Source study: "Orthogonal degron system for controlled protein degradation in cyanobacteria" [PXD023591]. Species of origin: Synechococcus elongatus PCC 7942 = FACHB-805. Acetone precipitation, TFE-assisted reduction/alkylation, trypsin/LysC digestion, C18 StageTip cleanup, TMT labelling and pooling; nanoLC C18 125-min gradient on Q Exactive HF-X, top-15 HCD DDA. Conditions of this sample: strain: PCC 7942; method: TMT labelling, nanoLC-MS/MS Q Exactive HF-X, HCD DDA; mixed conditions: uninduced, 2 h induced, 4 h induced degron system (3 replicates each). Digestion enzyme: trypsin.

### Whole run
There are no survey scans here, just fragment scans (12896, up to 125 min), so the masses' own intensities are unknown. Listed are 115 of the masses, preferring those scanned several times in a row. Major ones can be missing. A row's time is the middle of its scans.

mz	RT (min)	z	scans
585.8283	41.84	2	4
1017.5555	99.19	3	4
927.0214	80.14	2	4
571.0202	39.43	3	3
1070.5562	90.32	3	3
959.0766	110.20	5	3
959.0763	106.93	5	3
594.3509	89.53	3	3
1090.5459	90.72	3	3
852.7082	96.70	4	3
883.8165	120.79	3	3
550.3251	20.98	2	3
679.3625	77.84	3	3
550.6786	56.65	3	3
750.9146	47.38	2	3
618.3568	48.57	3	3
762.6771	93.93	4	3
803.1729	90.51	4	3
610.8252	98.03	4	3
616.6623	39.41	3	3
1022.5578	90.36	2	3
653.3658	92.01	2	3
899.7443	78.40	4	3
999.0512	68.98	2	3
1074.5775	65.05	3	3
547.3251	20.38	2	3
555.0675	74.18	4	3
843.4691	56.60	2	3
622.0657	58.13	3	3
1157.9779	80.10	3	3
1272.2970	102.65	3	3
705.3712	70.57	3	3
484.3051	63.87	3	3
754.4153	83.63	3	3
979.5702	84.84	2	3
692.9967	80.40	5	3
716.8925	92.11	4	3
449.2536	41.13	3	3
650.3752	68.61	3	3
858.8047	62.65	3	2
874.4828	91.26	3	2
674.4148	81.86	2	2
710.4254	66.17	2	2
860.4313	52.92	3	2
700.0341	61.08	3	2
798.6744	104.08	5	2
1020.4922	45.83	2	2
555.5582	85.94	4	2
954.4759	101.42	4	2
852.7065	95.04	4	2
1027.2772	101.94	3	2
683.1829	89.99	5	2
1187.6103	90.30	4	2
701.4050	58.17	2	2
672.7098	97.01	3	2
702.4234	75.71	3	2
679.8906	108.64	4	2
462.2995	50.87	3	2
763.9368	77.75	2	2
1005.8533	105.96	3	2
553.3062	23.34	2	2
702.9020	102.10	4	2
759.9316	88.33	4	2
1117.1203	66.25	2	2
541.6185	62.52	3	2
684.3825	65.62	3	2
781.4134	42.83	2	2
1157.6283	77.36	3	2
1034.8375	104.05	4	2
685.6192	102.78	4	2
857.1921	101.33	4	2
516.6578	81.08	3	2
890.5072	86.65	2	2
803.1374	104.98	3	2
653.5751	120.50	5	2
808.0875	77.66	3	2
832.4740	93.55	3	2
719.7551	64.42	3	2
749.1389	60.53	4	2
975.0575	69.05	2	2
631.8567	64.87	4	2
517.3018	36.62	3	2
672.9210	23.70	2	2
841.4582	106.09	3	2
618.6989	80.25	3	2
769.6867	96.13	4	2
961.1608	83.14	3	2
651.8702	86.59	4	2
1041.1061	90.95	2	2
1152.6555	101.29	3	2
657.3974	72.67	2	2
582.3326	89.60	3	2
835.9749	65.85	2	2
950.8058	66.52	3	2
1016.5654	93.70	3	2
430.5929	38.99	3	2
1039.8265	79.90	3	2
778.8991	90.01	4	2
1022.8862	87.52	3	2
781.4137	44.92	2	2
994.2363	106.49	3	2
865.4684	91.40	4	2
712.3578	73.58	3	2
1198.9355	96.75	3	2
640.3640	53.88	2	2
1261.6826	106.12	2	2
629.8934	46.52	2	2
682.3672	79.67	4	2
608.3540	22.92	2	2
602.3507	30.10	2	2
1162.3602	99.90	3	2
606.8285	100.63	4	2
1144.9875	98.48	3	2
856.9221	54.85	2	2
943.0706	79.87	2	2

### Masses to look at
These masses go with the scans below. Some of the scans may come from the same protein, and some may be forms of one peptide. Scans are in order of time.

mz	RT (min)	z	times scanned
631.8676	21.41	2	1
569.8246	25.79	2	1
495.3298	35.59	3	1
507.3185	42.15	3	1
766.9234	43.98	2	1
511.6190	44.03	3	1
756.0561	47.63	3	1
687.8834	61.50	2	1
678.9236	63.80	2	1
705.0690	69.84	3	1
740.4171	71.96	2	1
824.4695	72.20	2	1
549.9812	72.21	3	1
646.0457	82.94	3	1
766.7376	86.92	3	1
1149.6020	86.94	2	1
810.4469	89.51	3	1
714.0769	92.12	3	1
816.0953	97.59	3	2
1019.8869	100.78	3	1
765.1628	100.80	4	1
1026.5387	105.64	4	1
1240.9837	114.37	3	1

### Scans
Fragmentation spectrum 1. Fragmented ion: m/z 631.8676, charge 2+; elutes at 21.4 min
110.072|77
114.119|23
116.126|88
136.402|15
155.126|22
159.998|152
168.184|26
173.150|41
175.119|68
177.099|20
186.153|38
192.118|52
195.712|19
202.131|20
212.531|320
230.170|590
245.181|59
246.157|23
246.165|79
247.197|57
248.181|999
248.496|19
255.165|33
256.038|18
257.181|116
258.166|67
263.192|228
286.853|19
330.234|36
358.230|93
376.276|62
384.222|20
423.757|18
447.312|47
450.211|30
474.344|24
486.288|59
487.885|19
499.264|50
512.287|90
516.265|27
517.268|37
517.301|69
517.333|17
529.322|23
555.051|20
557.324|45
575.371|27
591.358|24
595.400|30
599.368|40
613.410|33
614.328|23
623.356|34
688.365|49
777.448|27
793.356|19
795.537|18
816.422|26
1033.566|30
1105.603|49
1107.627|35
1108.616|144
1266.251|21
Peptide call: [TMT6plex]-QQAMQAK[TMT6plex]
Conf.: good
Source protein: ATPase (Synpcc7942_2071, Q31LG8)
Interpreted peaks: 376.28 (y1 +K[TMT6plex]); 447.31 (y2 +A); 575.37 (y3 +Q); 777.45 (y5 +AM); 358.23 (b1 +[TMT6plex]-Q); 486.29 (b2 +Q); 557.32 (b3 +A); 688.37 (b4 +M); 816.42 (b5 +Q); 330.23 (a1); 623.36 (prec-17^2); 230.17 (cleaved tag)

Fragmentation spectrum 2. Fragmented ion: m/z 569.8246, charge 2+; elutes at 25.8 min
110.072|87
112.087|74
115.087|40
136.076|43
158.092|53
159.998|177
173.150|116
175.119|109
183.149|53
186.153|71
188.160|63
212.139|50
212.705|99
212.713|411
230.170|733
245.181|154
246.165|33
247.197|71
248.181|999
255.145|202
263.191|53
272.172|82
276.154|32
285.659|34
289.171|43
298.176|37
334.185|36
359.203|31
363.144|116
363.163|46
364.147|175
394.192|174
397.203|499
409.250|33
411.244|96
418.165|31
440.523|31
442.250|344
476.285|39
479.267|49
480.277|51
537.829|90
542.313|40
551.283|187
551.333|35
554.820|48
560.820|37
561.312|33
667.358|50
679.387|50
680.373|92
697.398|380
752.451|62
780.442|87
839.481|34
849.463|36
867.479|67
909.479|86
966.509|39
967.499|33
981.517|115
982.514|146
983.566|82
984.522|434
Peptide call: [TMT6plex]-PDQPISPR
Conf.: firm
Source protein: ATPase (Synpcc7942_2071, Q31LG8)
Interpreted peaks: 175.12 (y1 +R); 272.17 (y2 +P); 359.20 (y3 +S); 697.40 (y6 +QPI); 442.25 (b2 +[TMT6plex]-PD); 667.36 (b4 +QP); 780.44 (b5 +I); 867.48 (b6 +S); 158.09 (y1-17); 255.15 (y2-17); 551.33 (y5-18); 679.39 (y6-18); 680.37 (y6-17); 849.46 (b6-18); 542.31 (a3); 752.45 (a5); 839.48 (a6); 560.82 (prec-18^2); 561.31 (prec-17^2); 298.18 (int PIS); 112.09 (Imm-R-17); 230.17 (cleaved tag)

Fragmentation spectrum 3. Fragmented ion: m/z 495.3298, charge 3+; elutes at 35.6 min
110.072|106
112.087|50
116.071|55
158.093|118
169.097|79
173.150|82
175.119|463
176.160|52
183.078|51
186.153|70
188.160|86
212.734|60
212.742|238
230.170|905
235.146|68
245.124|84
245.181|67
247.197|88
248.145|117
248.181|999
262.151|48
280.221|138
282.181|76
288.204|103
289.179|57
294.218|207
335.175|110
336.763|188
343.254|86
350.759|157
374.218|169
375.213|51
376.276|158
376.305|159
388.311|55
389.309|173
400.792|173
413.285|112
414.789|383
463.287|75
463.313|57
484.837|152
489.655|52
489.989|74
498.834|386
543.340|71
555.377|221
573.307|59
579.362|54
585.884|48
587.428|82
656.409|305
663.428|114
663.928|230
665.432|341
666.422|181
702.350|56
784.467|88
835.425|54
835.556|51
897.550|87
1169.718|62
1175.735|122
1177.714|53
Peptide call: [TMT6plex]-K[TMT6plex]IQPALISR
Conf.: firm
Source protein: ATPase (Synpcc7942_2071, Q31LG8)
Interpreted peaks: 175.12 (y1 +R); 262.15 (y2 +S); 656.41 (y6); 784.47 (y7 +Q); 897.55 (y8 +I); 587.43 (b1 +[TMT6plex]-K[TMT6plex]); 294.22 (b1^2); 350.76 (b2^2 +I); 414.79 (b3^2 +Q); 463.31 (b4^2 +P); 498.83 (b5^2 +A); 555.38 (b6^2 +L); 158.09 (y1-17); 245.12 (y2-17); 489.66 (prec-17^3); 282.18 (int PAL); 112.09 (Imm-R-17); 230.17 (cleaved tag); 489.99 (prec-17^3 13C)

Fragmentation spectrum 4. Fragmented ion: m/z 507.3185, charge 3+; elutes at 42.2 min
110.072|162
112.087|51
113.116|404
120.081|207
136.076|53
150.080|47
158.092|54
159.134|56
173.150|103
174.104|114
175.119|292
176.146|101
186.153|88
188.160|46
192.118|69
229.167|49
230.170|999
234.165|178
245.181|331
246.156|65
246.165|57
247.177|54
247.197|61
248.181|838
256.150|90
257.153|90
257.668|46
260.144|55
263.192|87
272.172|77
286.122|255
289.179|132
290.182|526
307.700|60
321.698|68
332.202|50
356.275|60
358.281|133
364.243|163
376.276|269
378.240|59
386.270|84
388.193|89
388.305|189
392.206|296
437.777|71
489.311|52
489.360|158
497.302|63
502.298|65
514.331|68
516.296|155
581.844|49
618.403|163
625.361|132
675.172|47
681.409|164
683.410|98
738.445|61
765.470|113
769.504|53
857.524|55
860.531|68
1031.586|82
Peptide call: [TMT6plex]-RQQLFELK[TMT6plex]
Conf.: firm
Source protein: ATPase (Synpcc7942_2071, Q31LG8)
Interpreted peaks: 376.28 (y1 +K[TMT6plex]); 489.36 (y2 +L); 245.18 (y2^2); 618.40 (y3 +E); 765.47 (y4 +F); 386.27 (b1 +[TMT6plex]-R); 514.33 (b2 +Q); 257.67 (b2^2); 321.70 (b3^2 +Q); 378.24 (b4^2 +L); 1031.59 (b6 +FE); 516.30 (b6^2); 497.30 (b2-17); 625.36 (b3-17); 738.45 (b4-17); 112.09 (Imm-R-17); 120.08 (Imm-F); 230.17 (cleaved tag)

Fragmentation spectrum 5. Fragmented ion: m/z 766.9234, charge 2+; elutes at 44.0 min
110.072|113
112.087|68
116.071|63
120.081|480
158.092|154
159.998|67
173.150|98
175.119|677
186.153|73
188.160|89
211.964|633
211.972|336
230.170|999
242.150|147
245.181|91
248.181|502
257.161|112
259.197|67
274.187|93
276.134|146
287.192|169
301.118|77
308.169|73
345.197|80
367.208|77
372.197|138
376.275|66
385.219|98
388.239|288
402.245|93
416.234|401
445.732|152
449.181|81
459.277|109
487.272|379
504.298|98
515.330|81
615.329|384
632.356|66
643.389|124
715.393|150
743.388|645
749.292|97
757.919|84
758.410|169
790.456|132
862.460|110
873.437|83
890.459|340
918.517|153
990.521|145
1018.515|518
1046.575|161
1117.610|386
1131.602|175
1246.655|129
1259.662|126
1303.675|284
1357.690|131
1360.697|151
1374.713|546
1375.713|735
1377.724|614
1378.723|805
Peptide call: [TMT6plex]-GEAQQFQLQVR
Conf.: firm
Source protein: Uncharacterized protein (Synpcc7942_2006, Q31LN3)
Interpreted peaks: 175.12 (y1 +R); 274.19 (y2 +V); 402.25 (y3 +Q); 515.33 (y4 +L); 643.39 (y5 +Q); 790.46 (y6 +F); 918.52 (y7 +Q); 1046.58 (y8 +Q); 1117.61 (y9 +A); 1246.66 (y10 +E); 287.19 (b1 +[TMT6plex]-G); 416.23 (b2 +E); 487.27 (b3 +A); 615.33 (b4 +Q); 743.39 (b5 +Q); 890.46 (b6 +F); 1018.52 (b7 +Q); 1131.60 (b8 +L); 1259.66 (b9 +Q); 158.09 (y1-17); 257.16 (y2-17); 385.22 (y3-17); 873.44 (b6-17); 259.20 (a1); 388.24 (a2); 459.28 (a3); 715.39 (a5); 862.46 (a6); 990.52 (a7); 757.92 (prec-18^2); 758.41 (prec-17^2); 242.15 (int QL); 276.13 (int QF); 112.09 (Imm-R-17); 120.08 (Imm-F); 230.17 (cleaved tag)

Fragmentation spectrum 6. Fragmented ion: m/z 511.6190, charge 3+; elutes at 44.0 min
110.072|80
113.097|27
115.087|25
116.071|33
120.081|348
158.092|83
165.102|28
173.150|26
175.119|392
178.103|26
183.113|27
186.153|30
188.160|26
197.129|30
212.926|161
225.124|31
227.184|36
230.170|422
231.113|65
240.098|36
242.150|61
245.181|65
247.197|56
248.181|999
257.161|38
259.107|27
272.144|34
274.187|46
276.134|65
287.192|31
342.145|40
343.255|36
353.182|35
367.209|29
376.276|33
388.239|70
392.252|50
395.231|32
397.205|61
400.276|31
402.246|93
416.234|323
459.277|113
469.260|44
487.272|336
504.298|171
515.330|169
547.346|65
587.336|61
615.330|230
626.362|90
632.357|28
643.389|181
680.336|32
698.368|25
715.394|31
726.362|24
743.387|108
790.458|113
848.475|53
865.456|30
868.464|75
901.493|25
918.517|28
Same neutral mass as scan 5, at another charge and at about the same time. Recurring here: that scan's b5, y1, y2, y3, y4, y5, y6 and y7.
Peptide call: [TMT6plex]-GEAQQFQLQVR
Conf.: firm
Source protein: Uncharacterized protein (Synpcc7942_2006, Q31LN3)
Interpreted peaks: 175.12 (y1 +R); 274.19 (y2 +V); 402.25 (y3 +Q); 515.33 (y4 +L); 643.39 (y5 +Q); 790.46 (y6 +F); 918.52 (y7 +Q); 287.19 (b1 +[TMT6plex]-G); 416.23 (b2 +E); 487.27 (b3 +A); 615.33 (b4 +Q); 743.39 (b5 +Q); 158.09 (y1-17); 257.16 (y2-17); 626.36 (y5-17); 901.49 (y7-17); 469.26 (b3-18); 726.36 (b5-17); 388.24 (a2); 459.28 (a3); 587.34 (a4); 715.39 (a5); 242.15 (int QL); 276.13 (int QF); 120.08 (Imm-F); 230.17 (cleaved tag)

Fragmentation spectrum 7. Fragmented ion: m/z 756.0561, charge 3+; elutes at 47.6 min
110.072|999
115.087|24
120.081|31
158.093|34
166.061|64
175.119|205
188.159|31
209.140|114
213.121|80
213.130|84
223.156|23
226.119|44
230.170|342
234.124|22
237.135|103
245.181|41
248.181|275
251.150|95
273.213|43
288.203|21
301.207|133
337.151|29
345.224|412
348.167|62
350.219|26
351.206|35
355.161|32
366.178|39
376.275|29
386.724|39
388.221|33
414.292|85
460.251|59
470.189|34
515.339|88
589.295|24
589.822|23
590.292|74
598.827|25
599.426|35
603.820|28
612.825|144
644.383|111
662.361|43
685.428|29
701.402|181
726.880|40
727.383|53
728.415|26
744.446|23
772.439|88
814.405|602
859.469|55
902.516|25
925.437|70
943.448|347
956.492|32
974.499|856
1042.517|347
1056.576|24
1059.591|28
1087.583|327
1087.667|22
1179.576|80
Peptide call: [TMT6plex]-ALTEGASDIHVEPQEDGLR
Conf.: firm
Source protein: ATPase (Synpcc7942_2071, Q31LG8)
Interpreted peaks: 175.12 (y1 +R); 288.20 (y2 +L); 345.22 (y3 +G); 460.25 (y4 +D); 589.30 (y5 +E); 814.41 (y7 +PQ); 943.45 (y8 +E); 1042.52 (y9 +V); 1179.58 (y10 +H); 590.29 (y10^2); 301.21 (b1 +[TMT6plex]-A); 414.29 (b2 +L); 515.34 (b3 +T); 644.38 (b4 +E); 701.40 (b5 +G); 772.44 (b6 +A); 859.47 (b7 +S); 974.50 (b8 +D); 1087.58 (b9 +I); 612.83 (b10^2 +H); 662.36 (b11^2 +V); 726.88 (b12^2 +E); 158.09 (y1-17); 925.44 (y8-18); 956.49 (b8-18); 603.82 (b10-18^2); 273.21 (a1); 744.45 (a6); 1059.59 (a9); 209.14 (int HV-28); 223.16 (int IH-28); 226.12 (int PQ); 237.14 (int HV); 251.15 (int IH); 337.15 (int EPQ-18); 350.22 (int IHV); 355.16 (int EPQ); 366.18 (int DIH); 470.19 (int PQED); 110.07 (Imm-H); 230.17 (cleaved tag); 727.38 (b12^2 13C)

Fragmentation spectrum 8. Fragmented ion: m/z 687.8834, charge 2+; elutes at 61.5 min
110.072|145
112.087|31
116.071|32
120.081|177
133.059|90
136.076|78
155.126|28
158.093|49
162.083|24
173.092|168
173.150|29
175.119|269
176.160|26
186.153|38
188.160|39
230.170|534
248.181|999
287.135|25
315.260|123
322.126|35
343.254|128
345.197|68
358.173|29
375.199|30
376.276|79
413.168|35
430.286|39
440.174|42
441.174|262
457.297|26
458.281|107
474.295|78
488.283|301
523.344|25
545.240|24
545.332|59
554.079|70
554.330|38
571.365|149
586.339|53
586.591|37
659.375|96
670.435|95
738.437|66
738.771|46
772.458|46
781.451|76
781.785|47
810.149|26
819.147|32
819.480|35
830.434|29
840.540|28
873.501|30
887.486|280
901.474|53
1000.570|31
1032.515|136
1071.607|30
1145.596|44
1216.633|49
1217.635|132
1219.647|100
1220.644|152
Peptide call: [TMT6plex]-IMANLDIAER
Conf.: firm
Source protein: ATPase (Synpcc7942_2071, Q31LG8)
Interpreted peaks: 175.12 (y1 +R); 375.20 (y3 +AE); 488.28 (y4 +I); 830.43 (y7 +NLD); 901.47 (y8 +A); 1032.52 (y9 +M); 343.25 (b1 +[TMT6plex]-I); 474.30 (b2 +M); 545.33 (b3 +A); 659.38 (b4 +N); 772.46 (b5 +L); 887.49 (b6 +D); 1000.57 (b7 +I); 1071.61 (b8 +A); 158.09 (y1-17); 287.14 (y2-17); 358.17 (y3-17); 315.26 (a1); 112.09 (Imm-R-17); 230.17 (cleaved tag)

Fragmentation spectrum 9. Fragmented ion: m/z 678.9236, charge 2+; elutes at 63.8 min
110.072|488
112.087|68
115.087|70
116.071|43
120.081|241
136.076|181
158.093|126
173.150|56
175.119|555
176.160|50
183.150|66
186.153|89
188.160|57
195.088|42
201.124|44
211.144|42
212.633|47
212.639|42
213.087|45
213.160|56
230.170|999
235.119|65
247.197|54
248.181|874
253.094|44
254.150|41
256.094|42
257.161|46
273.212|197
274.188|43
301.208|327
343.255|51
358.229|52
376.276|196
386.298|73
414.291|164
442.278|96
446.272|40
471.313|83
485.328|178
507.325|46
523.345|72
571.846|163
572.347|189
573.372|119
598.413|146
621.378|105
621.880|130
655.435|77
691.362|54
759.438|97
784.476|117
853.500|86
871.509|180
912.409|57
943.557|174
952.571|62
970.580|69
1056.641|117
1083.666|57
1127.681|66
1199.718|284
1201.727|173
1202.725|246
Peptide call: [TMT6plex]-AIALGESVLVR
Conf.: firm
Source protein: Thioesterase domain-containing protein (Synpcc7942_0701, Q31QD6)
Interpreted peaks: 175.12 (y1 +R); 274.19 (y2 +V); 573.37 (y5 +SVL); 759.44 (y7 +GE); 943.56 (y9 +AL); 1056.64 (y10 +I); 301.21 (b1 +[TMT6plex]-A); 414.29 (b2 +I); 485.33 (b3 +A); 598.41 (b4 +L); 655.44 (b5 +G); 784.48 (b6 +E); 871.51 (b7 +S); 970.58 (b8 +V); 1083.67 (b9 +L); 158.09 (y1-17); 257.16 (y2-17); 853.50 (b7-18); 952.57 (b8-18); 273.21 (a1); 386.30 (a2); 112.09 (Imm-R-17); 230.17 (cleaved tag)

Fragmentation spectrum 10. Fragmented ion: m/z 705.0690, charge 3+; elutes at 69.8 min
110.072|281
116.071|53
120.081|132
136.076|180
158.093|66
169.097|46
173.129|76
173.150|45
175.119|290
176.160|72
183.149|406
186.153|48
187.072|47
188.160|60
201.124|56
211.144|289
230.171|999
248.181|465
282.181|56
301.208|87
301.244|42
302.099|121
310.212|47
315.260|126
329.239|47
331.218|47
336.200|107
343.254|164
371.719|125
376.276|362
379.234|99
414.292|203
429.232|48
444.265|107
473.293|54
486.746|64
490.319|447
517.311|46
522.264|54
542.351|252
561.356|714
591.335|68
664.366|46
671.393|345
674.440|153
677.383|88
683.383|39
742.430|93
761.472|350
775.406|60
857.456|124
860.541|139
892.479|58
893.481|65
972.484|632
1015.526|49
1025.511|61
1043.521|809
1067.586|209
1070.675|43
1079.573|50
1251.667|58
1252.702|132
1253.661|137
Peptide call: [TMT6plex]-ALQEADDAPIVSLANK[TMT6plex]
Conf.: firm
Source protein: ATPase (Synpcc7942_2071, Q31LG8)
Interpreted peaks: 376.28 (y1 +K[TMT6plex]); 490.32 (y2 +N); 561.36 (y3 +A); 674.44 (y4 +L); 761.47 (y5 +S); 860.54 (y6 +V); 1070.68 (y8 +PI); 301.21 (b1 +[TMT6plex]-A); 414.29 (b2 +L); 542.35 (b3 +Q); 671.39 (b4 +E); 742.43 (b5 +A); 857.46 (b6 +D); 972.48 (b7 +D); 1043.52 (b8 +A); 1253.66 (b10 +PI); 473.29 (y2-17); 677.38 (y11-18^2); 1025.51 (b8-18); 1015.53 (a8); 169.10 (int AP); 173.13 (int SL-28); 183.15 (int PI-28); 187.07 (int AD); 201.12 (int SL); 211.14 (int PI); 282.18 (int API); 302.10 (int ADD); 310.21 (int PIV); 230.17 (cleaved tag)

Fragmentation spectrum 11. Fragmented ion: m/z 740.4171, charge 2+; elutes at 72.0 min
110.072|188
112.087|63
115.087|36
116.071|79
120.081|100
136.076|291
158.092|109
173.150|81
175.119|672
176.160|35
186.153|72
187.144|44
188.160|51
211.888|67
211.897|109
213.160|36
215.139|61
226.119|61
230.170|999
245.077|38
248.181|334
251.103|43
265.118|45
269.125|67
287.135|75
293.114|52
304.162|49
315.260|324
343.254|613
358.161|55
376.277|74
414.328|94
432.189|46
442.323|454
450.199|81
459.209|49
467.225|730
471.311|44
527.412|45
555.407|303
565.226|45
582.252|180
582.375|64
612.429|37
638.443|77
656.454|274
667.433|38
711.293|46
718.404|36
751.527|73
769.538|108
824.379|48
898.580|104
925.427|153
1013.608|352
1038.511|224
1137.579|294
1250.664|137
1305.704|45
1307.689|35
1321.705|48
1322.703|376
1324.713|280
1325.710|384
Peptide call: [TMT6plex]-LVITLEDYER
Conf.: firm
Source protein: ATPase (Synpcc7942_2071, Q31LG8)
Interpreted peaks: 175.12 (y1 +R); 304.16 (y2 +E); 467.23 (y3 +Y); 582.25 (y4 +D); 711.29 (y5 +E); 824.38 (y6 +L); 925.43 (y7 +T); 1038.51 (y8 +I); 1137.58 (y9 +V); 343.25 (b1 +[TMT6plex]-L); 442.32 (b2 +V); 555.41 (b3 +I); 656.45 (b4 +T); 769.54 (b5 +L); 898.58 (b6 +E); 1013.61 (b7 +D); 1305.70 (b9 +YE); 158.09 (y1-17); 287.14 (y2-17); 450.20 (y3-17); 565.23 (y4-17); 638.44 (b4-18); 751.53 (b5-18); 315.26 (a1); 414.33 (a2); 527.41 (a3); 187.14 (int IT-28); 213.16 (int VI); 215.14 (int IT); 245.08 (int ED); 265.12 (int YE-28); 293.11 (int YE); 358.16 (int LED); 459.21 (int TLED); 112.09 (Imm-R-17); 136.08 (Imm-Y); 230.17 (cleaved tag)

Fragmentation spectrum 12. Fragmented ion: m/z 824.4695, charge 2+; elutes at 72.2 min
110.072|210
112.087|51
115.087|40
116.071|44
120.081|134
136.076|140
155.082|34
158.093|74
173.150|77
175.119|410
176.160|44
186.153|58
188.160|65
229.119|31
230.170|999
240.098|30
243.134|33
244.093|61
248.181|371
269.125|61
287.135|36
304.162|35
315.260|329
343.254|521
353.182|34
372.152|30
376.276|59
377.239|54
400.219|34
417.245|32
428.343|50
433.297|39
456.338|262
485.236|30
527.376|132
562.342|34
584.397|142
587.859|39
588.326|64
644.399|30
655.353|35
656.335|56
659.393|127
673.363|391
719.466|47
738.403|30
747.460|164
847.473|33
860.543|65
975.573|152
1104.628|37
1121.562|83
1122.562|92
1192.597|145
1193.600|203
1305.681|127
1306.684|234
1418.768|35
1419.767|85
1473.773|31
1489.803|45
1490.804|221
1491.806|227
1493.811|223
Peptide call: [TMT6plex]-LIAGYLDQQLER
Conf.: firm
Source protein: ATPase (Synpcc7942_2071, Q31LG8)
Interpreted peaks: 175.12 (y1 +R); 304.16 (y2 +E); 417.25 (y3 +L); 673.36 (y5 +QQ); 1121.56 (y9); 1192.60 (y10 +A); 1305.68 (y11 +I); 343.25 (b1 +[TMT6plex]-L); 456.34 (b2 +I); 527.38 (b3 +A); 584.40 (b4 +G); 747.46 (b5 +Y); 860.54 (b6 +L); 975.57 (b7 +D); 158.09 (y1-17); 287.14 (y2-17); 400.22 (y3-17); 655.35 (y5-18); 656.34 (y5-17); 315.26 (a1); 428.34 (a2); 719.47 (a5); 229.12 (int LD); 243.13 (int LE); 244.09 (int DQ); 372.15 (int DQQ); 485.24 (int LDQQ); 112.09 (Imm-R-17); 136.08 (Imm-Y); 230.17 (cleaved tag); 1122.56 (y9 13C); 1193.60 (y10 13C)

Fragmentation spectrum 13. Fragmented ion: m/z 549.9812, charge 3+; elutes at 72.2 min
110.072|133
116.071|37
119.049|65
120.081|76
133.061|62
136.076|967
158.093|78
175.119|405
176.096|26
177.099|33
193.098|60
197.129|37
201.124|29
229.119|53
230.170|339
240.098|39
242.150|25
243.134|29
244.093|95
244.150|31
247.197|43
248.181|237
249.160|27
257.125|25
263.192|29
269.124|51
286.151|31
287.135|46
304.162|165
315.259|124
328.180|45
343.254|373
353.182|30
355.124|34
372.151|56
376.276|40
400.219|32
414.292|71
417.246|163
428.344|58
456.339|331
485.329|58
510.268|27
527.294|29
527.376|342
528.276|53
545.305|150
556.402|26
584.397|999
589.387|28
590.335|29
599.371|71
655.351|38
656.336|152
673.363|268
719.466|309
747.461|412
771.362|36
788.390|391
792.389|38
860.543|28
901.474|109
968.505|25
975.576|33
The same neutral mass as scan 12, in a different charge state and at about the same time. The peaks in common include that scan's b4, b5, b6, b7, y1, y2, y3 and y5.
Peptide call: [TMT6plex]-LIAGYLDQQLER
Conf.: firm
Source protein: ATPase (Synpcc7942_2071, Q31LG8)
Interpreted peaks: 175.12 (y1 +R); 304.16 (y2 +E); 417.25 (y3 +L); 545.31 (y4 +Q); 673.36 (y5 +Q); 788.39 (y6 +D); 901.47 (y7 +L); 343.25 (b1 +[TMT6plex]-L); 456.34 (b2 +I); 527.38 (b3 +A); 584.40 (b4 +G); 747.46 (b5 +Y); 860.54 (b6 +L); 975.58 (b7 +D); 158.09 (y1-17); 286.15 (y2-18); 287.14 (y2-17); 400.22 (y3-17); 527.29 (y4-18); 528.28 (y4-17); 655.35 (y5-18); 656.34 (y5-17); 328.18 (y5-18^2); 771.36 (y6-17); 315.26 (a1); 428.34 (a2); 556.40 (a4); 719.47 (a5); 201.12 (int LD-28); 229.12 (int LD); 242.15 (int QL); 243.13 (int LE); 244.09 (int DQ); 257.13 (int QQ); 372.15 (int DQQ); 136.08 (Imm-Y); 230.17 (cleaved tag)

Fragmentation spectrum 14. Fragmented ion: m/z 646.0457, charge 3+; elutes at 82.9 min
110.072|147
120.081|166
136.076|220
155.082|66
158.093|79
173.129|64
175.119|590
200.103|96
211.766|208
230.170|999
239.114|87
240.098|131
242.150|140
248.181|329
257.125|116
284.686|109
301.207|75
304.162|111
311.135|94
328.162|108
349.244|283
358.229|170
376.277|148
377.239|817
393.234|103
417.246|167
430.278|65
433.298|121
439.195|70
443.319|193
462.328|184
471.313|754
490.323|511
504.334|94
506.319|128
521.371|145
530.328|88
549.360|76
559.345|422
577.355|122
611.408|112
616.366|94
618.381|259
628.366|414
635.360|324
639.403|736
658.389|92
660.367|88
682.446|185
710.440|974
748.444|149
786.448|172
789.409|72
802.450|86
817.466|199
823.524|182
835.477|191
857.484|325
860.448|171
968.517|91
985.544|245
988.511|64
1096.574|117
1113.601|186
Peptide call: [TMT6plex]-AGLPAAIQQAQQILER
Conf.: firm
Source protein: Uncharacterized protein (Synpcc7942_2006, Q31LN3)
Interpreted peaks: 175.12 (y1 +R); 304.16 (y2 +E); 417.25 (y3 +L); 530.33 (y4 +I); 658.39 (y5 +Q); 786.45 (y6 +Q); 857.48 (y7 +A); 985.54 (y8 +Q); 1113.60 (y9 +Q); 301.21 (b1 +[TMT6plex]-A); 358.23 (b2 +G); 471.31 (b3 +L); 639.40 (b5 +PA); 710.44 (b6 +A); 823.52 (b7 +I); 158.09 (y1-17); 968.52 (y8-17); 1096.57 (y9-17); 443.32 (a3); 611.41 (a5); 682.45 (a6); 328.16 (int QQA); 230.17 (cleaved tag)

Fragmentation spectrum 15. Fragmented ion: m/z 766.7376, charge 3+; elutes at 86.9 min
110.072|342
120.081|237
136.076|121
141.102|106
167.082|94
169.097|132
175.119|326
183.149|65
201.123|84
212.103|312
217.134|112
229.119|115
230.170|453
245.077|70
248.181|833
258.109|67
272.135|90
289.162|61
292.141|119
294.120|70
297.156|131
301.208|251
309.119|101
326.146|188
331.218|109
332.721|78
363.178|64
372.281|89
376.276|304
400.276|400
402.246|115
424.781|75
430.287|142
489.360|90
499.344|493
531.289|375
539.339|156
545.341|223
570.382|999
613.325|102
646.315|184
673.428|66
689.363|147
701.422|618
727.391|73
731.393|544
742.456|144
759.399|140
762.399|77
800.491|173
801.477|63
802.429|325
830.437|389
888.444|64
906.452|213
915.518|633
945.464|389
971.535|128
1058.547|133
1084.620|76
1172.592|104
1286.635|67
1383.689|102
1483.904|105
Peptide call: [TMT6plex]-AVVAMVDPNNLDALDELNR
Conf.: firm
Source protein: ATPase (Synpcc7942_2071, Q31LG8)
Interpreted peaks: 175.12 (y1 +R); 289.16 (y2 +N); 402.25 (y3 +L); 531.29 (y4 +E); 646.32 (y5 +D); 759.40 (y6 +L); 830.44 (y7 +A); 945.46 (y8 +D); 1058.55 (y9 +L); 1172.59 (y10 +N); 1286.64 (y11 +N); 1383.69 (y12 +P); 301.21 (b1 +[TMT6plex]-A); 400.28 (b2 +V); 499.34 (b3 +V); 570.38 (b4 +A); 701.42 (b5 +M); 800.49 (b6 +V); 915.52 (b7 +D); 272.14 (y2-17); 372.28 (a2); 673.43 (a5); 201.12 (int LD-28); 212.10 (int PN); 229.12 (int LD); 245.08 (int DE); 326.15 (int PNN); 230.17 (cleaved tag)

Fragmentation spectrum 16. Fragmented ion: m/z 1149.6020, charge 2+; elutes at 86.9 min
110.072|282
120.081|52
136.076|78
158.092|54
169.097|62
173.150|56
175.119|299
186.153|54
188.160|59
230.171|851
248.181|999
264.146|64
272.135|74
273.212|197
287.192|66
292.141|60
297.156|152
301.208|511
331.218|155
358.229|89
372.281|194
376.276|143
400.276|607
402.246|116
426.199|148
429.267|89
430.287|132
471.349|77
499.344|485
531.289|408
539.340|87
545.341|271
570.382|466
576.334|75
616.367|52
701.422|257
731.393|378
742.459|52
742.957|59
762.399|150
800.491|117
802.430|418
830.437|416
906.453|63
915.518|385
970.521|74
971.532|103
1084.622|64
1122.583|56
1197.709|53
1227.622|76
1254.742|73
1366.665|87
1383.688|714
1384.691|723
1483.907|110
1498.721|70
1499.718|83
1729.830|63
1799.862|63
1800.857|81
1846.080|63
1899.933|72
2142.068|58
The same neutral mass as scan 15, at another charge and at about the same time. Recurring here: scan 15's b5, b6, b7, y1, y3, y4, y7 and y12.
Peptide call: [TMT6plex]-AVVAMVDPNNLDALDELNR
Conf.: firm
Source protein: ATPase (Synpcc7942_2071, Q31LG8)
Interpreted peaks: 175.12 (y1 +R); 402.25 (y3 +LN); 531.29 (y4 +E); 830.44 (y7 +ALD); 1383.69 (y12); 1498.72 (y13 +D); 1799.86 (y16 +AMV); 301.21 (b1 +[TMT6plex]-A); 400.28 (b2 +V); 499.34 (b3 +V); 570.38 (b4 +A); 701.42 (b5 +M); 800.49 (b6 +V); 915.52 (b7 +D); 158.09 (y1-17); 272.14 (y2-17); 1366.67 (y12-17); 273.21 (a1); 372.28 (a2); 471.35 (a3); 426.20 (int VDPN); 230.17 (cleaved tag); 1384.69 (y12 13C); 1499.72 (y13 13C); 1800.86 (y16 13C)

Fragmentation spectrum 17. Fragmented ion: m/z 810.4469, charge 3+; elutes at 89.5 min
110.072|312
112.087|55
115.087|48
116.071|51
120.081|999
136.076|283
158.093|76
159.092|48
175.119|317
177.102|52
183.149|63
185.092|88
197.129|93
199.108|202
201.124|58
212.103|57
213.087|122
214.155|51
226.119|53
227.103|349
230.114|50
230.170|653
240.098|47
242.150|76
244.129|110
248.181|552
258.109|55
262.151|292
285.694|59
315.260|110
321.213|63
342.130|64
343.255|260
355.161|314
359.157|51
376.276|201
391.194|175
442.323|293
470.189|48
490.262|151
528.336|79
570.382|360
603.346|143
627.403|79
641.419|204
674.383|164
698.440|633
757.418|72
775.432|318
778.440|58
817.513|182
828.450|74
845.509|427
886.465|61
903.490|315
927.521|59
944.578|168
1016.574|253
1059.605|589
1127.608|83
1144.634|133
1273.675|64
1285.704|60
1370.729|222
Peptide call: [TMT6plex]-LVQAGFVDPEQLQTALVESR
Conf.: firm
Source protein: ATPase (Synpcc7942_2071, Q31LG8)
Interpreted peaks: 175.12 (y1 +R); 262.15 (y2 +S); 391.19 (y3 +E); 490.26 (y4 +V); 603.35 (y5 +L); 674.38 (y6 +A); 775.43 (y7 +T); 903.49 (y8 +Q); 1016.57 (y9 +L); 1144.63 (y10 +Q); 1273.68 (y11 +E); 1370.73 (y12 +P); 343.26 (b1 +[TMT6plex]-L); 442.32 (b2 +V); 570.38 (b3 +Q); 641.42 (b4 +A); 698.44 (b5 +G); 845.51 (b6 +F); 944.58 (b7 +V); 1059.61 (b8 +D); 1285.70 (b10 +PE); 158.09 (y1-17); 757.42 (y7-18); 886.47 (y8-17); 1127.61 (y10-17); 315.26 (a1); 817.51 (a6); 185.09 (int DP-28); 199.11 (int PE-28); 212.10 (int QT-18); 213.09 (int DP); 214.16 (int QL-28); 227.10 (int PE); 230.11 (int QT); 240.10 (int EQ-18); 242.15 (int QL); 258.11 (int EQ); 342.13 (int DPE); 355.16 (int PEQ); 470.19 (int DPEQ); 112.09 (Imm-R-17); 120.08 (Imm-F); 230.17 (cleaved tag)

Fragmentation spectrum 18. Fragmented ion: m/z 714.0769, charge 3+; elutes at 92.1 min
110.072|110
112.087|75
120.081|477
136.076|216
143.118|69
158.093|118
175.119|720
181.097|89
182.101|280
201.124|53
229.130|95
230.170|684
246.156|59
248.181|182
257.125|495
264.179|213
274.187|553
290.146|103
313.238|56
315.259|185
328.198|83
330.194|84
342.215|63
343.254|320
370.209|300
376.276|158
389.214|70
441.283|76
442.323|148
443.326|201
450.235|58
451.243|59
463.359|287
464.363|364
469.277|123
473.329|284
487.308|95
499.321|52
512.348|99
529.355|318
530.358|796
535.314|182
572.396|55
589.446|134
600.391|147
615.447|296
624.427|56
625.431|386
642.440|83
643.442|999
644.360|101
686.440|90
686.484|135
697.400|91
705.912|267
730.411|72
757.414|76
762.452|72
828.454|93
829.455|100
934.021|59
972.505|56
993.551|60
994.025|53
Peptide call: [TMT6plex]-ILVRENDLLDLLDDVR
Conf.: good
Source protein: Uncharacterized protein (Synpcc7942_2006, Q31LN3)
Interpreted peaks: 175.12 (y1 +R); 274.19 (y2 +V); 389.21 (y3 +D); 730.41 (y6 +LLD); 343.25 (b1 +[TMT6plex]-I); 535.31 (b7^2); 705.91 (b10^2 +LLD); 762.45 (b11^2 +L); 934.02 (b14^2 +LDD); 158.09 (y1-17); 697.40 (b10-17^2); 315.26 (a1); 112.09 (Imm-R-17); 230.17 (cleaved tag)

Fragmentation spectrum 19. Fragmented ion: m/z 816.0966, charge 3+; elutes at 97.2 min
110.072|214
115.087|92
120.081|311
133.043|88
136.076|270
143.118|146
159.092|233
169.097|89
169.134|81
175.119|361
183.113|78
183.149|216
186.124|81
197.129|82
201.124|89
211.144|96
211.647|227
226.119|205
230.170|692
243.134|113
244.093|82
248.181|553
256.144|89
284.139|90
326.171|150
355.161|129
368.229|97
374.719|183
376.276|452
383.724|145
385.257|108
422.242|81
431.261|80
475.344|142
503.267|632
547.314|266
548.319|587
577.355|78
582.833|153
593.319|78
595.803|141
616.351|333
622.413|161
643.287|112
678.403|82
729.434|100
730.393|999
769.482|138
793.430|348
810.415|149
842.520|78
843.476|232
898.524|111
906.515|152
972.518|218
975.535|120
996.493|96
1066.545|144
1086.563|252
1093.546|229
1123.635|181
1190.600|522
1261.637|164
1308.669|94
Peptide call: [TMT6plex]-SADINLENVAPPWFDYPLR
Conf.: firm
Source protein: Thioesterase domain-containing protein (Synpcc7942_0701, Q31QD6)
Interpreted peaks: 175.12 (y1 +R); 385.26 (y3 +PL); 548.32 (y4 +Y); 810.42 (y6 +FD); 996.49 (y7 +W); 1093.55 (y8 +P); 1190.60 (y9 +P); 595.80 (y9^2); 1261.64 (y10 +A); 503.27 (b3 +[TMT6plex]-SAD); 616.35 (b4 +I); 730.39 (b5 +N); 843.48 (b6 +L); 972.52 (b7 +E); 1086.56 (b8 +N); 368.23 (y3-17); 169.10 (int AP); 183.15 (int PL-28); 211.14 (int PL); 243.13 (int LE); 244.09 (int EN); 256.14 (int PW-28); 284.14 (int PW); 643.29 (int PPWFD); 120.08 (Imm-F); 136.08 (Imm-Y); 159.09 (Imm-W); 230.17 (cleaved tag)

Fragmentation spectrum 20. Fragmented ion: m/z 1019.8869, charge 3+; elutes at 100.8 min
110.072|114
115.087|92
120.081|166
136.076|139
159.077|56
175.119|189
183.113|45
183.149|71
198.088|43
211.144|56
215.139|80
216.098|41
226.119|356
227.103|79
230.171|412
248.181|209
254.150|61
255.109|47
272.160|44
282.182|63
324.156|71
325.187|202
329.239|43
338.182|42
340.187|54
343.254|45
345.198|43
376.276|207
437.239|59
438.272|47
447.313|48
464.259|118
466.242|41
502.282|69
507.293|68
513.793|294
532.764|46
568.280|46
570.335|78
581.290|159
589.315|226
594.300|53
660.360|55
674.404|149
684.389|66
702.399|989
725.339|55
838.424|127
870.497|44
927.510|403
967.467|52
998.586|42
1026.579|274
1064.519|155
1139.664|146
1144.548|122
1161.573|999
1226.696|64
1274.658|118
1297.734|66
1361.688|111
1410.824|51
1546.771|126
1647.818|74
Peptide call: [TMT6plex]-SGQSLPQVISALTGQSLPPELMQQYR
Conf.: firm
Source protein: ATPase (Synpcc7942_2071, Q31LG8)
Interpreted peaks: 175.12 (y1 +R); 338.18 (y2 +Y); 466.24 (y3 +Q); 594.30 (y4 +Q); 725.34 (y5 +M); 838.42 (y6 +L); 967.47 (y7 +E); 1064.52 (y8 +P); 532.76 (y8^2); 1161.57 (y9 +P); 581.29 (y9^2); 1274.66 (y10 +L); 1361.69 (y11 +S); 1546.77 (y13 +GQ); 1647.82 (y14 +T); 502.28 (b3 +[TMT6plex]-SGQ); 589.32 (b4 +S); 702.40 (b5 +L); 927.51 (b7 +PQ); 1026.58 (b8 +V); 1139.66 (b9 +I); 1226.70 (b10 +S); 1297.73 (b11 +A); 1410.82 (b12 +L); 1144.55 (y9-17); 684.39 (b5-18); 674.40 (a5); 998.59 (a8); 159.08 (int SA); 183.15 (int LP-28); 198.09 (int QS-18); 211.14 (int LP); 215.14 (int LT); 216.10 (int QS); 226.12 (int PQ); 227.10 (int PE); 254.15 (int ISA-18); 272.16 (int ISA); 324.16 (int PPE); 325.19 (int PQV); 340.19 (int PEL); 437.24 (int LPPE); 438.27 (int LPQV); 568.28 (int PPELM); 136.08 (Imm-Y); 230.17 (cleaved tag)

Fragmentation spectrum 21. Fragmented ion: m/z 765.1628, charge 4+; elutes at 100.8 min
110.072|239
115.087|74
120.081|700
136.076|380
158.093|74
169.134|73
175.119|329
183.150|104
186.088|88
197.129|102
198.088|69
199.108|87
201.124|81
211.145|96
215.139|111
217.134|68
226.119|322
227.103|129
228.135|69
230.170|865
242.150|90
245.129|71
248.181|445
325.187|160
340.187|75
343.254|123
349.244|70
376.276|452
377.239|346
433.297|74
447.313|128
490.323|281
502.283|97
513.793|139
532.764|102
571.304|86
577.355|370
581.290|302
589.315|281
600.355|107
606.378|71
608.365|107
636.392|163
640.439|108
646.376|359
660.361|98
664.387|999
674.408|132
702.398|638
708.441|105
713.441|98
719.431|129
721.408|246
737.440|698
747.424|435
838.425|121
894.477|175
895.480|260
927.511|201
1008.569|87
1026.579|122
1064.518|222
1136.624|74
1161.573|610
The same neutral mass as scan 20, in a different charge state and at about the same time. The peaks in common include scan 20's b7, b8, y1, y6, y8, y8^2, y9 and y9^2.
Peptide call: [TMT6plex]-SGQSLPQVISALTGQSLPPELMQQYR
Conf.: good
Source protein: ATPase (Synpcc7942_2071, Q31LG8)
Interpreted peaks: 175.12 (y1 +R); 838.43 (y6); 1064.52 (y8 +PE); 532.76 (y8^2); 1161.57 (y9 +P); 581.29 (y9^2); 502.28 (b3 +[TMT6plex]-SGQ); 589.32 (b4 +S); 702.40 (b5 +L); 927.51 (b7 +PQ); 1026.58 (b8 +V); 158.09 (y1-17); 571.30 (b4-18); 1008.57 (b8-18); 674.41 (a5); 325.19 (int PQV); 340.19 (int PEL); 136.08 (Imm-Y); 230.17 (cleaved tag)

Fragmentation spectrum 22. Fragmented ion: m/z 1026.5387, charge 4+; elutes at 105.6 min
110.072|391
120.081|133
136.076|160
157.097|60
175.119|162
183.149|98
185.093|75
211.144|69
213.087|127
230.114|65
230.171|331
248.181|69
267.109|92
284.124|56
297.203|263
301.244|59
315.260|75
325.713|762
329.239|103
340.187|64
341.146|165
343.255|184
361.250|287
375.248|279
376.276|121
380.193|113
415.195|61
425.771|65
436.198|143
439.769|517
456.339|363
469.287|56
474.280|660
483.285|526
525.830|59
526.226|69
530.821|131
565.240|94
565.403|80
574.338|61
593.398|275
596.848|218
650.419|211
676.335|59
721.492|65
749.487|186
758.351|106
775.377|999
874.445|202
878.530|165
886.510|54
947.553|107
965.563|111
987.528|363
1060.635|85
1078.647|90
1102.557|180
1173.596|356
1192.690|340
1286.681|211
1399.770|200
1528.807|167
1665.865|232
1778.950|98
Peptide call: [TMT6plex]-ILHGVESLNPDQGQYSEEVIHELIADLVPIETC[Carbamidomethyl]R
Conf.: good
Source protein: ATPase (Synpcc7942_2071, Q31LG8)
Interpreted peaks: 175.12 (y1 +R); 436.20 (y3 +TC[Carbamidomethyl]); 565.24 (y4 +E); 775.38 (y6 +PI); 874.45 (y7 +V); 987.53 (y8 +L); 1102.56 (y9 +D); 1173.60 (y10 +A); 1286.68 (y11 +I); 1399.77 (y12 +L); 1528.81 (y13 +E); 1665.87 (y14 +H); 1778.95 (y15 +I); 343.26 (b1 +[TMT6plex]-I); 456.34 (b2 +L); 593.40 (b3 +H); 297.20 (b3^2); 650.42 (b4 +G); 325.71 (b4^2); 749.49 (b5 +V); 375.25 (b5^2); 878.53 (b6 +E); 439.77 (b6^2); 965.56 (b7 +S); 483.29 (b7^2); 1078.65 (b8 +L); 1192.69 (b9 +N); 596.85 (b9^2); 758.35 (y6-17); 947.55 (b7-18); 474.28 (b7-18^2); 1060.64 (b8-18); 530.82 (b8-18^2); 315.26 (a1); 565.40 (a3); 721.49 (a5); 157.10 (int GV); 183.15 (int PI-28); 185.09 (int PD-28); 211.14 (int PI); 213.09 (int PD); 267.11 (int HE); 340.19 (int PIE); 341.15 (int PDQ); 380.19 (int IHE); 526.23 (int PDQGQ); 110.07 (Imm-H); 136.08 (Imm-Y); 230.17 (cleaved tag)

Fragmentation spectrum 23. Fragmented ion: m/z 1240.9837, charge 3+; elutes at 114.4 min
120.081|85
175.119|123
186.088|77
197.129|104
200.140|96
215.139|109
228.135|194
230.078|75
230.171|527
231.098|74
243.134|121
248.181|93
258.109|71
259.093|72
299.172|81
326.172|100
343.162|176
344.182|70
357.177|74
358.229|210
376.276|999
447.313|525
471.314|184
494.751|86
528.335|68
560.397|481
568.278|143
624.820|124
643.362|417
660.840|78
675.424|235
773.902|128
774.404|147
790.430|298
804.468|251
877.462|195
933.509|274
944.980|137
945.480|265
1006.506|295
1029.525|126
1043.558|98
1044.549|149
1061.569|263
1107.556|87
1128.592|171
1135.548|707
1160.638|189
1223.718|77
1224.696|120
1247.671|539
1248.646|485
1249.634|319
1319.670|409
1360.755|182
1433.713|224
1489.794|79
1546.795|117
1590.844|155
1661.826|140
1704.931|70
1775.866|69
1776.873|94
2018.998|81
Peptide call: [TMT6plex]-QLGDFSEELANLDNLELTEISVQEEDLAK[TMT6plex]
Conf.: firm
Source protein: ATPase (Synpcc7942_2071, Q31LG8)
Interpreted peaks: 376.28 (y1 +K[TMT6plex]); 447.31 (y2 +A); 560.40 (y3 +L); 675.42 (y4 +D); 804.47 (y5 +E); 933.51 (y6 +E); 1061.57 (y7 +Q); 1160.64 (y8 +V); 1247.67 (y9 +S); 1360.76 (y10 +I); 1489.79 (y11 +E); 1590.84 (y12 +T); 358.23 (b1 +[TMT6plex]-Q); 471.31 (b2 +L); 528.34 (b3 +G); 643.36 (b4 +D); 790.43 (b5 +F); 877.46 (b6 +S); 1006.51 (b7 +E); 1135.55 (b8 +E); 1319.67 (b10 +LA); 1433.71 (b11 +N); 1546.80 (b12 +L); 1661.83 (b13 +D); 1775.87 (b14 +N); 1043.56 (y7-18); 1044.55 (y7-17); 1107.56 (a8); 186.09 (int AN); 197.13 (int LT-18); 200.14 (int NL-28); 215.14 (int LT); 228.14 (int NL); 230.08 (int DN); 231.10 (int TE); 243.13 (int EL); 258.11 (int QE); 259.09 (int EE); 299.17 (int LAN); 326.17 (int ELT-18); 343.16 (int NLD); 344.18 (int ELT); 357.18 (int NLE); 120.08 (Imm-F); 230.17 (cleaved tag); 1776.87 (b14 13C)

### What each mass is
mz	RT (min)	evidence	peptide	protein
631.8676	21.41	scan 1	[TMT6plex]-QQAMQAK[TMT6plex]	ATPase (Q31LG8)
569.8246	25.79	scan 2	[TMT6plex]-PDQPISPR	ATPase (Q31LG8)
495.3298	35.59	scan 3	[TMT6plex]-K[TMT6plex]IQPALISR	ATPase (Q31LG8)
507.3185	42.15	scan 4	[TMT6plex]-RQQLFELK[TMT6plex]	ATPase (Q31LG8)
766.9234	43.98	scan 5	[TMT6plex]-GEAQQFQLQVR	Uncharacterized protein (Q31LN3)
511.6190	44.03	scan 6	[TMT6plex]-GEAQQFQLQVR	Uncharacterized protein (Q31LN3)
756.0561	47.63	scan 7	[TMT6plex]-ALTEGASDIHVEPQEDGLR	ATPase (Q31LG8)
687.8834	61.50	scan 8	[TMT6plex]-IMANLDIAER	ATPase (Q31LG8)
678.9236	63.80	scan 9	[TMT6plex]-AIALGESVLVR	Thioesterase domain-containing protein (Q31QD6)
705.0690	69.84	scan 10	[TMT6plex]-ALQEADDAPIVSLANK[TMT6plex]	ATPase (Q31LG8)
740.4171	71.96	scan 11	[TMT6plex]-LVITLEDYER	ATPase (Q31LG8)
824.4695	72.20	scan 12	[TMT6plex]-LIAGYLDQQLER	ATPase (Q31LG8)
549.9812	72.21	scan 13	[TMT6plex]-LIAGYLDQQLER	ATPase (Q31LG8)
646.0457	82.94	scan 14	[TMT6plex]-AGLPAAIQQAQQILER	Uncharacterized protein (Q31LN3)
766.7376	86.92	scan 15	[TMT6plex]-AVVAMVDPNNLDALDELNR	ATPase (Q31LG8)
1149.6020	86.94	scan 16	[TMT6plex]-AVVAMVDPNNLDALDELNR	ATPase (Q31LG8)
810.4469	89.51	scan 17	[TMT6plex]-LVQAGFVDPEQLQTALVESR	ATPase (Q31LG8)
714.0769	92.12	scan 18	[TMT6plex]-ILVRENDLLDLLDDVR	Uncharacterized protein (Q31LN3)
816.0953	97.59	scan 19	[TMT6plex]-SADINLENVAPPWFDYPLR	Thioesterase domain-containing protein (Q31QD6)
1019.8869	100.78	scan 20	[TMT6plex]-SGQSLPQVISALTGQSLPPELMQQYR	ATPase (Q31LG8)
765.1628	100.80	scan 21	[TMT6plex]-SGQSLPQVISALTGQSLPPELMQQYR	ATPase (Q31LG8)
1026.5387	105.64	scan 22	[TMT6plex]-ILHGVESLNPDQGQYSEEVIHELIADLVPIETC[Carbamidomethyl]R	ATPase (Q31LG8)
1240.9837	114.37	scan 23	[TMT6plex]-QLGDFSEELANLDNLELTEISVQEEDLAK[TMT6plex]	ATPase (Q31LG8)

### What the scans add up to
- Scans 1, 2, 3, 4, 7, 8, 10, 11, 12, 13, 15, 16, 17, 20, 21, 22 and 23: 14 peptides of ATPase (Synpcc7942_2071, Q31LG8). These scans cover residues 2-9, 25-44, 46-113, 129-147, 159-232, 237-255, 274-282 and 285-294 of its 666 residues.
- Scans 5, 6, 14 and 18: 3 peptides of Uncharacterized protein (Synpcc7942_2006, Q31LN3). These scans cover residues 32-63 and 130-140 of its 228 residues.
- Scans 9 and 19: 2 peptides of Thioesterase domain-containing protein (Synpcc7942_0701, Q31QD6). These scans cover residues 2-20 and 78-88 of its 153 residues.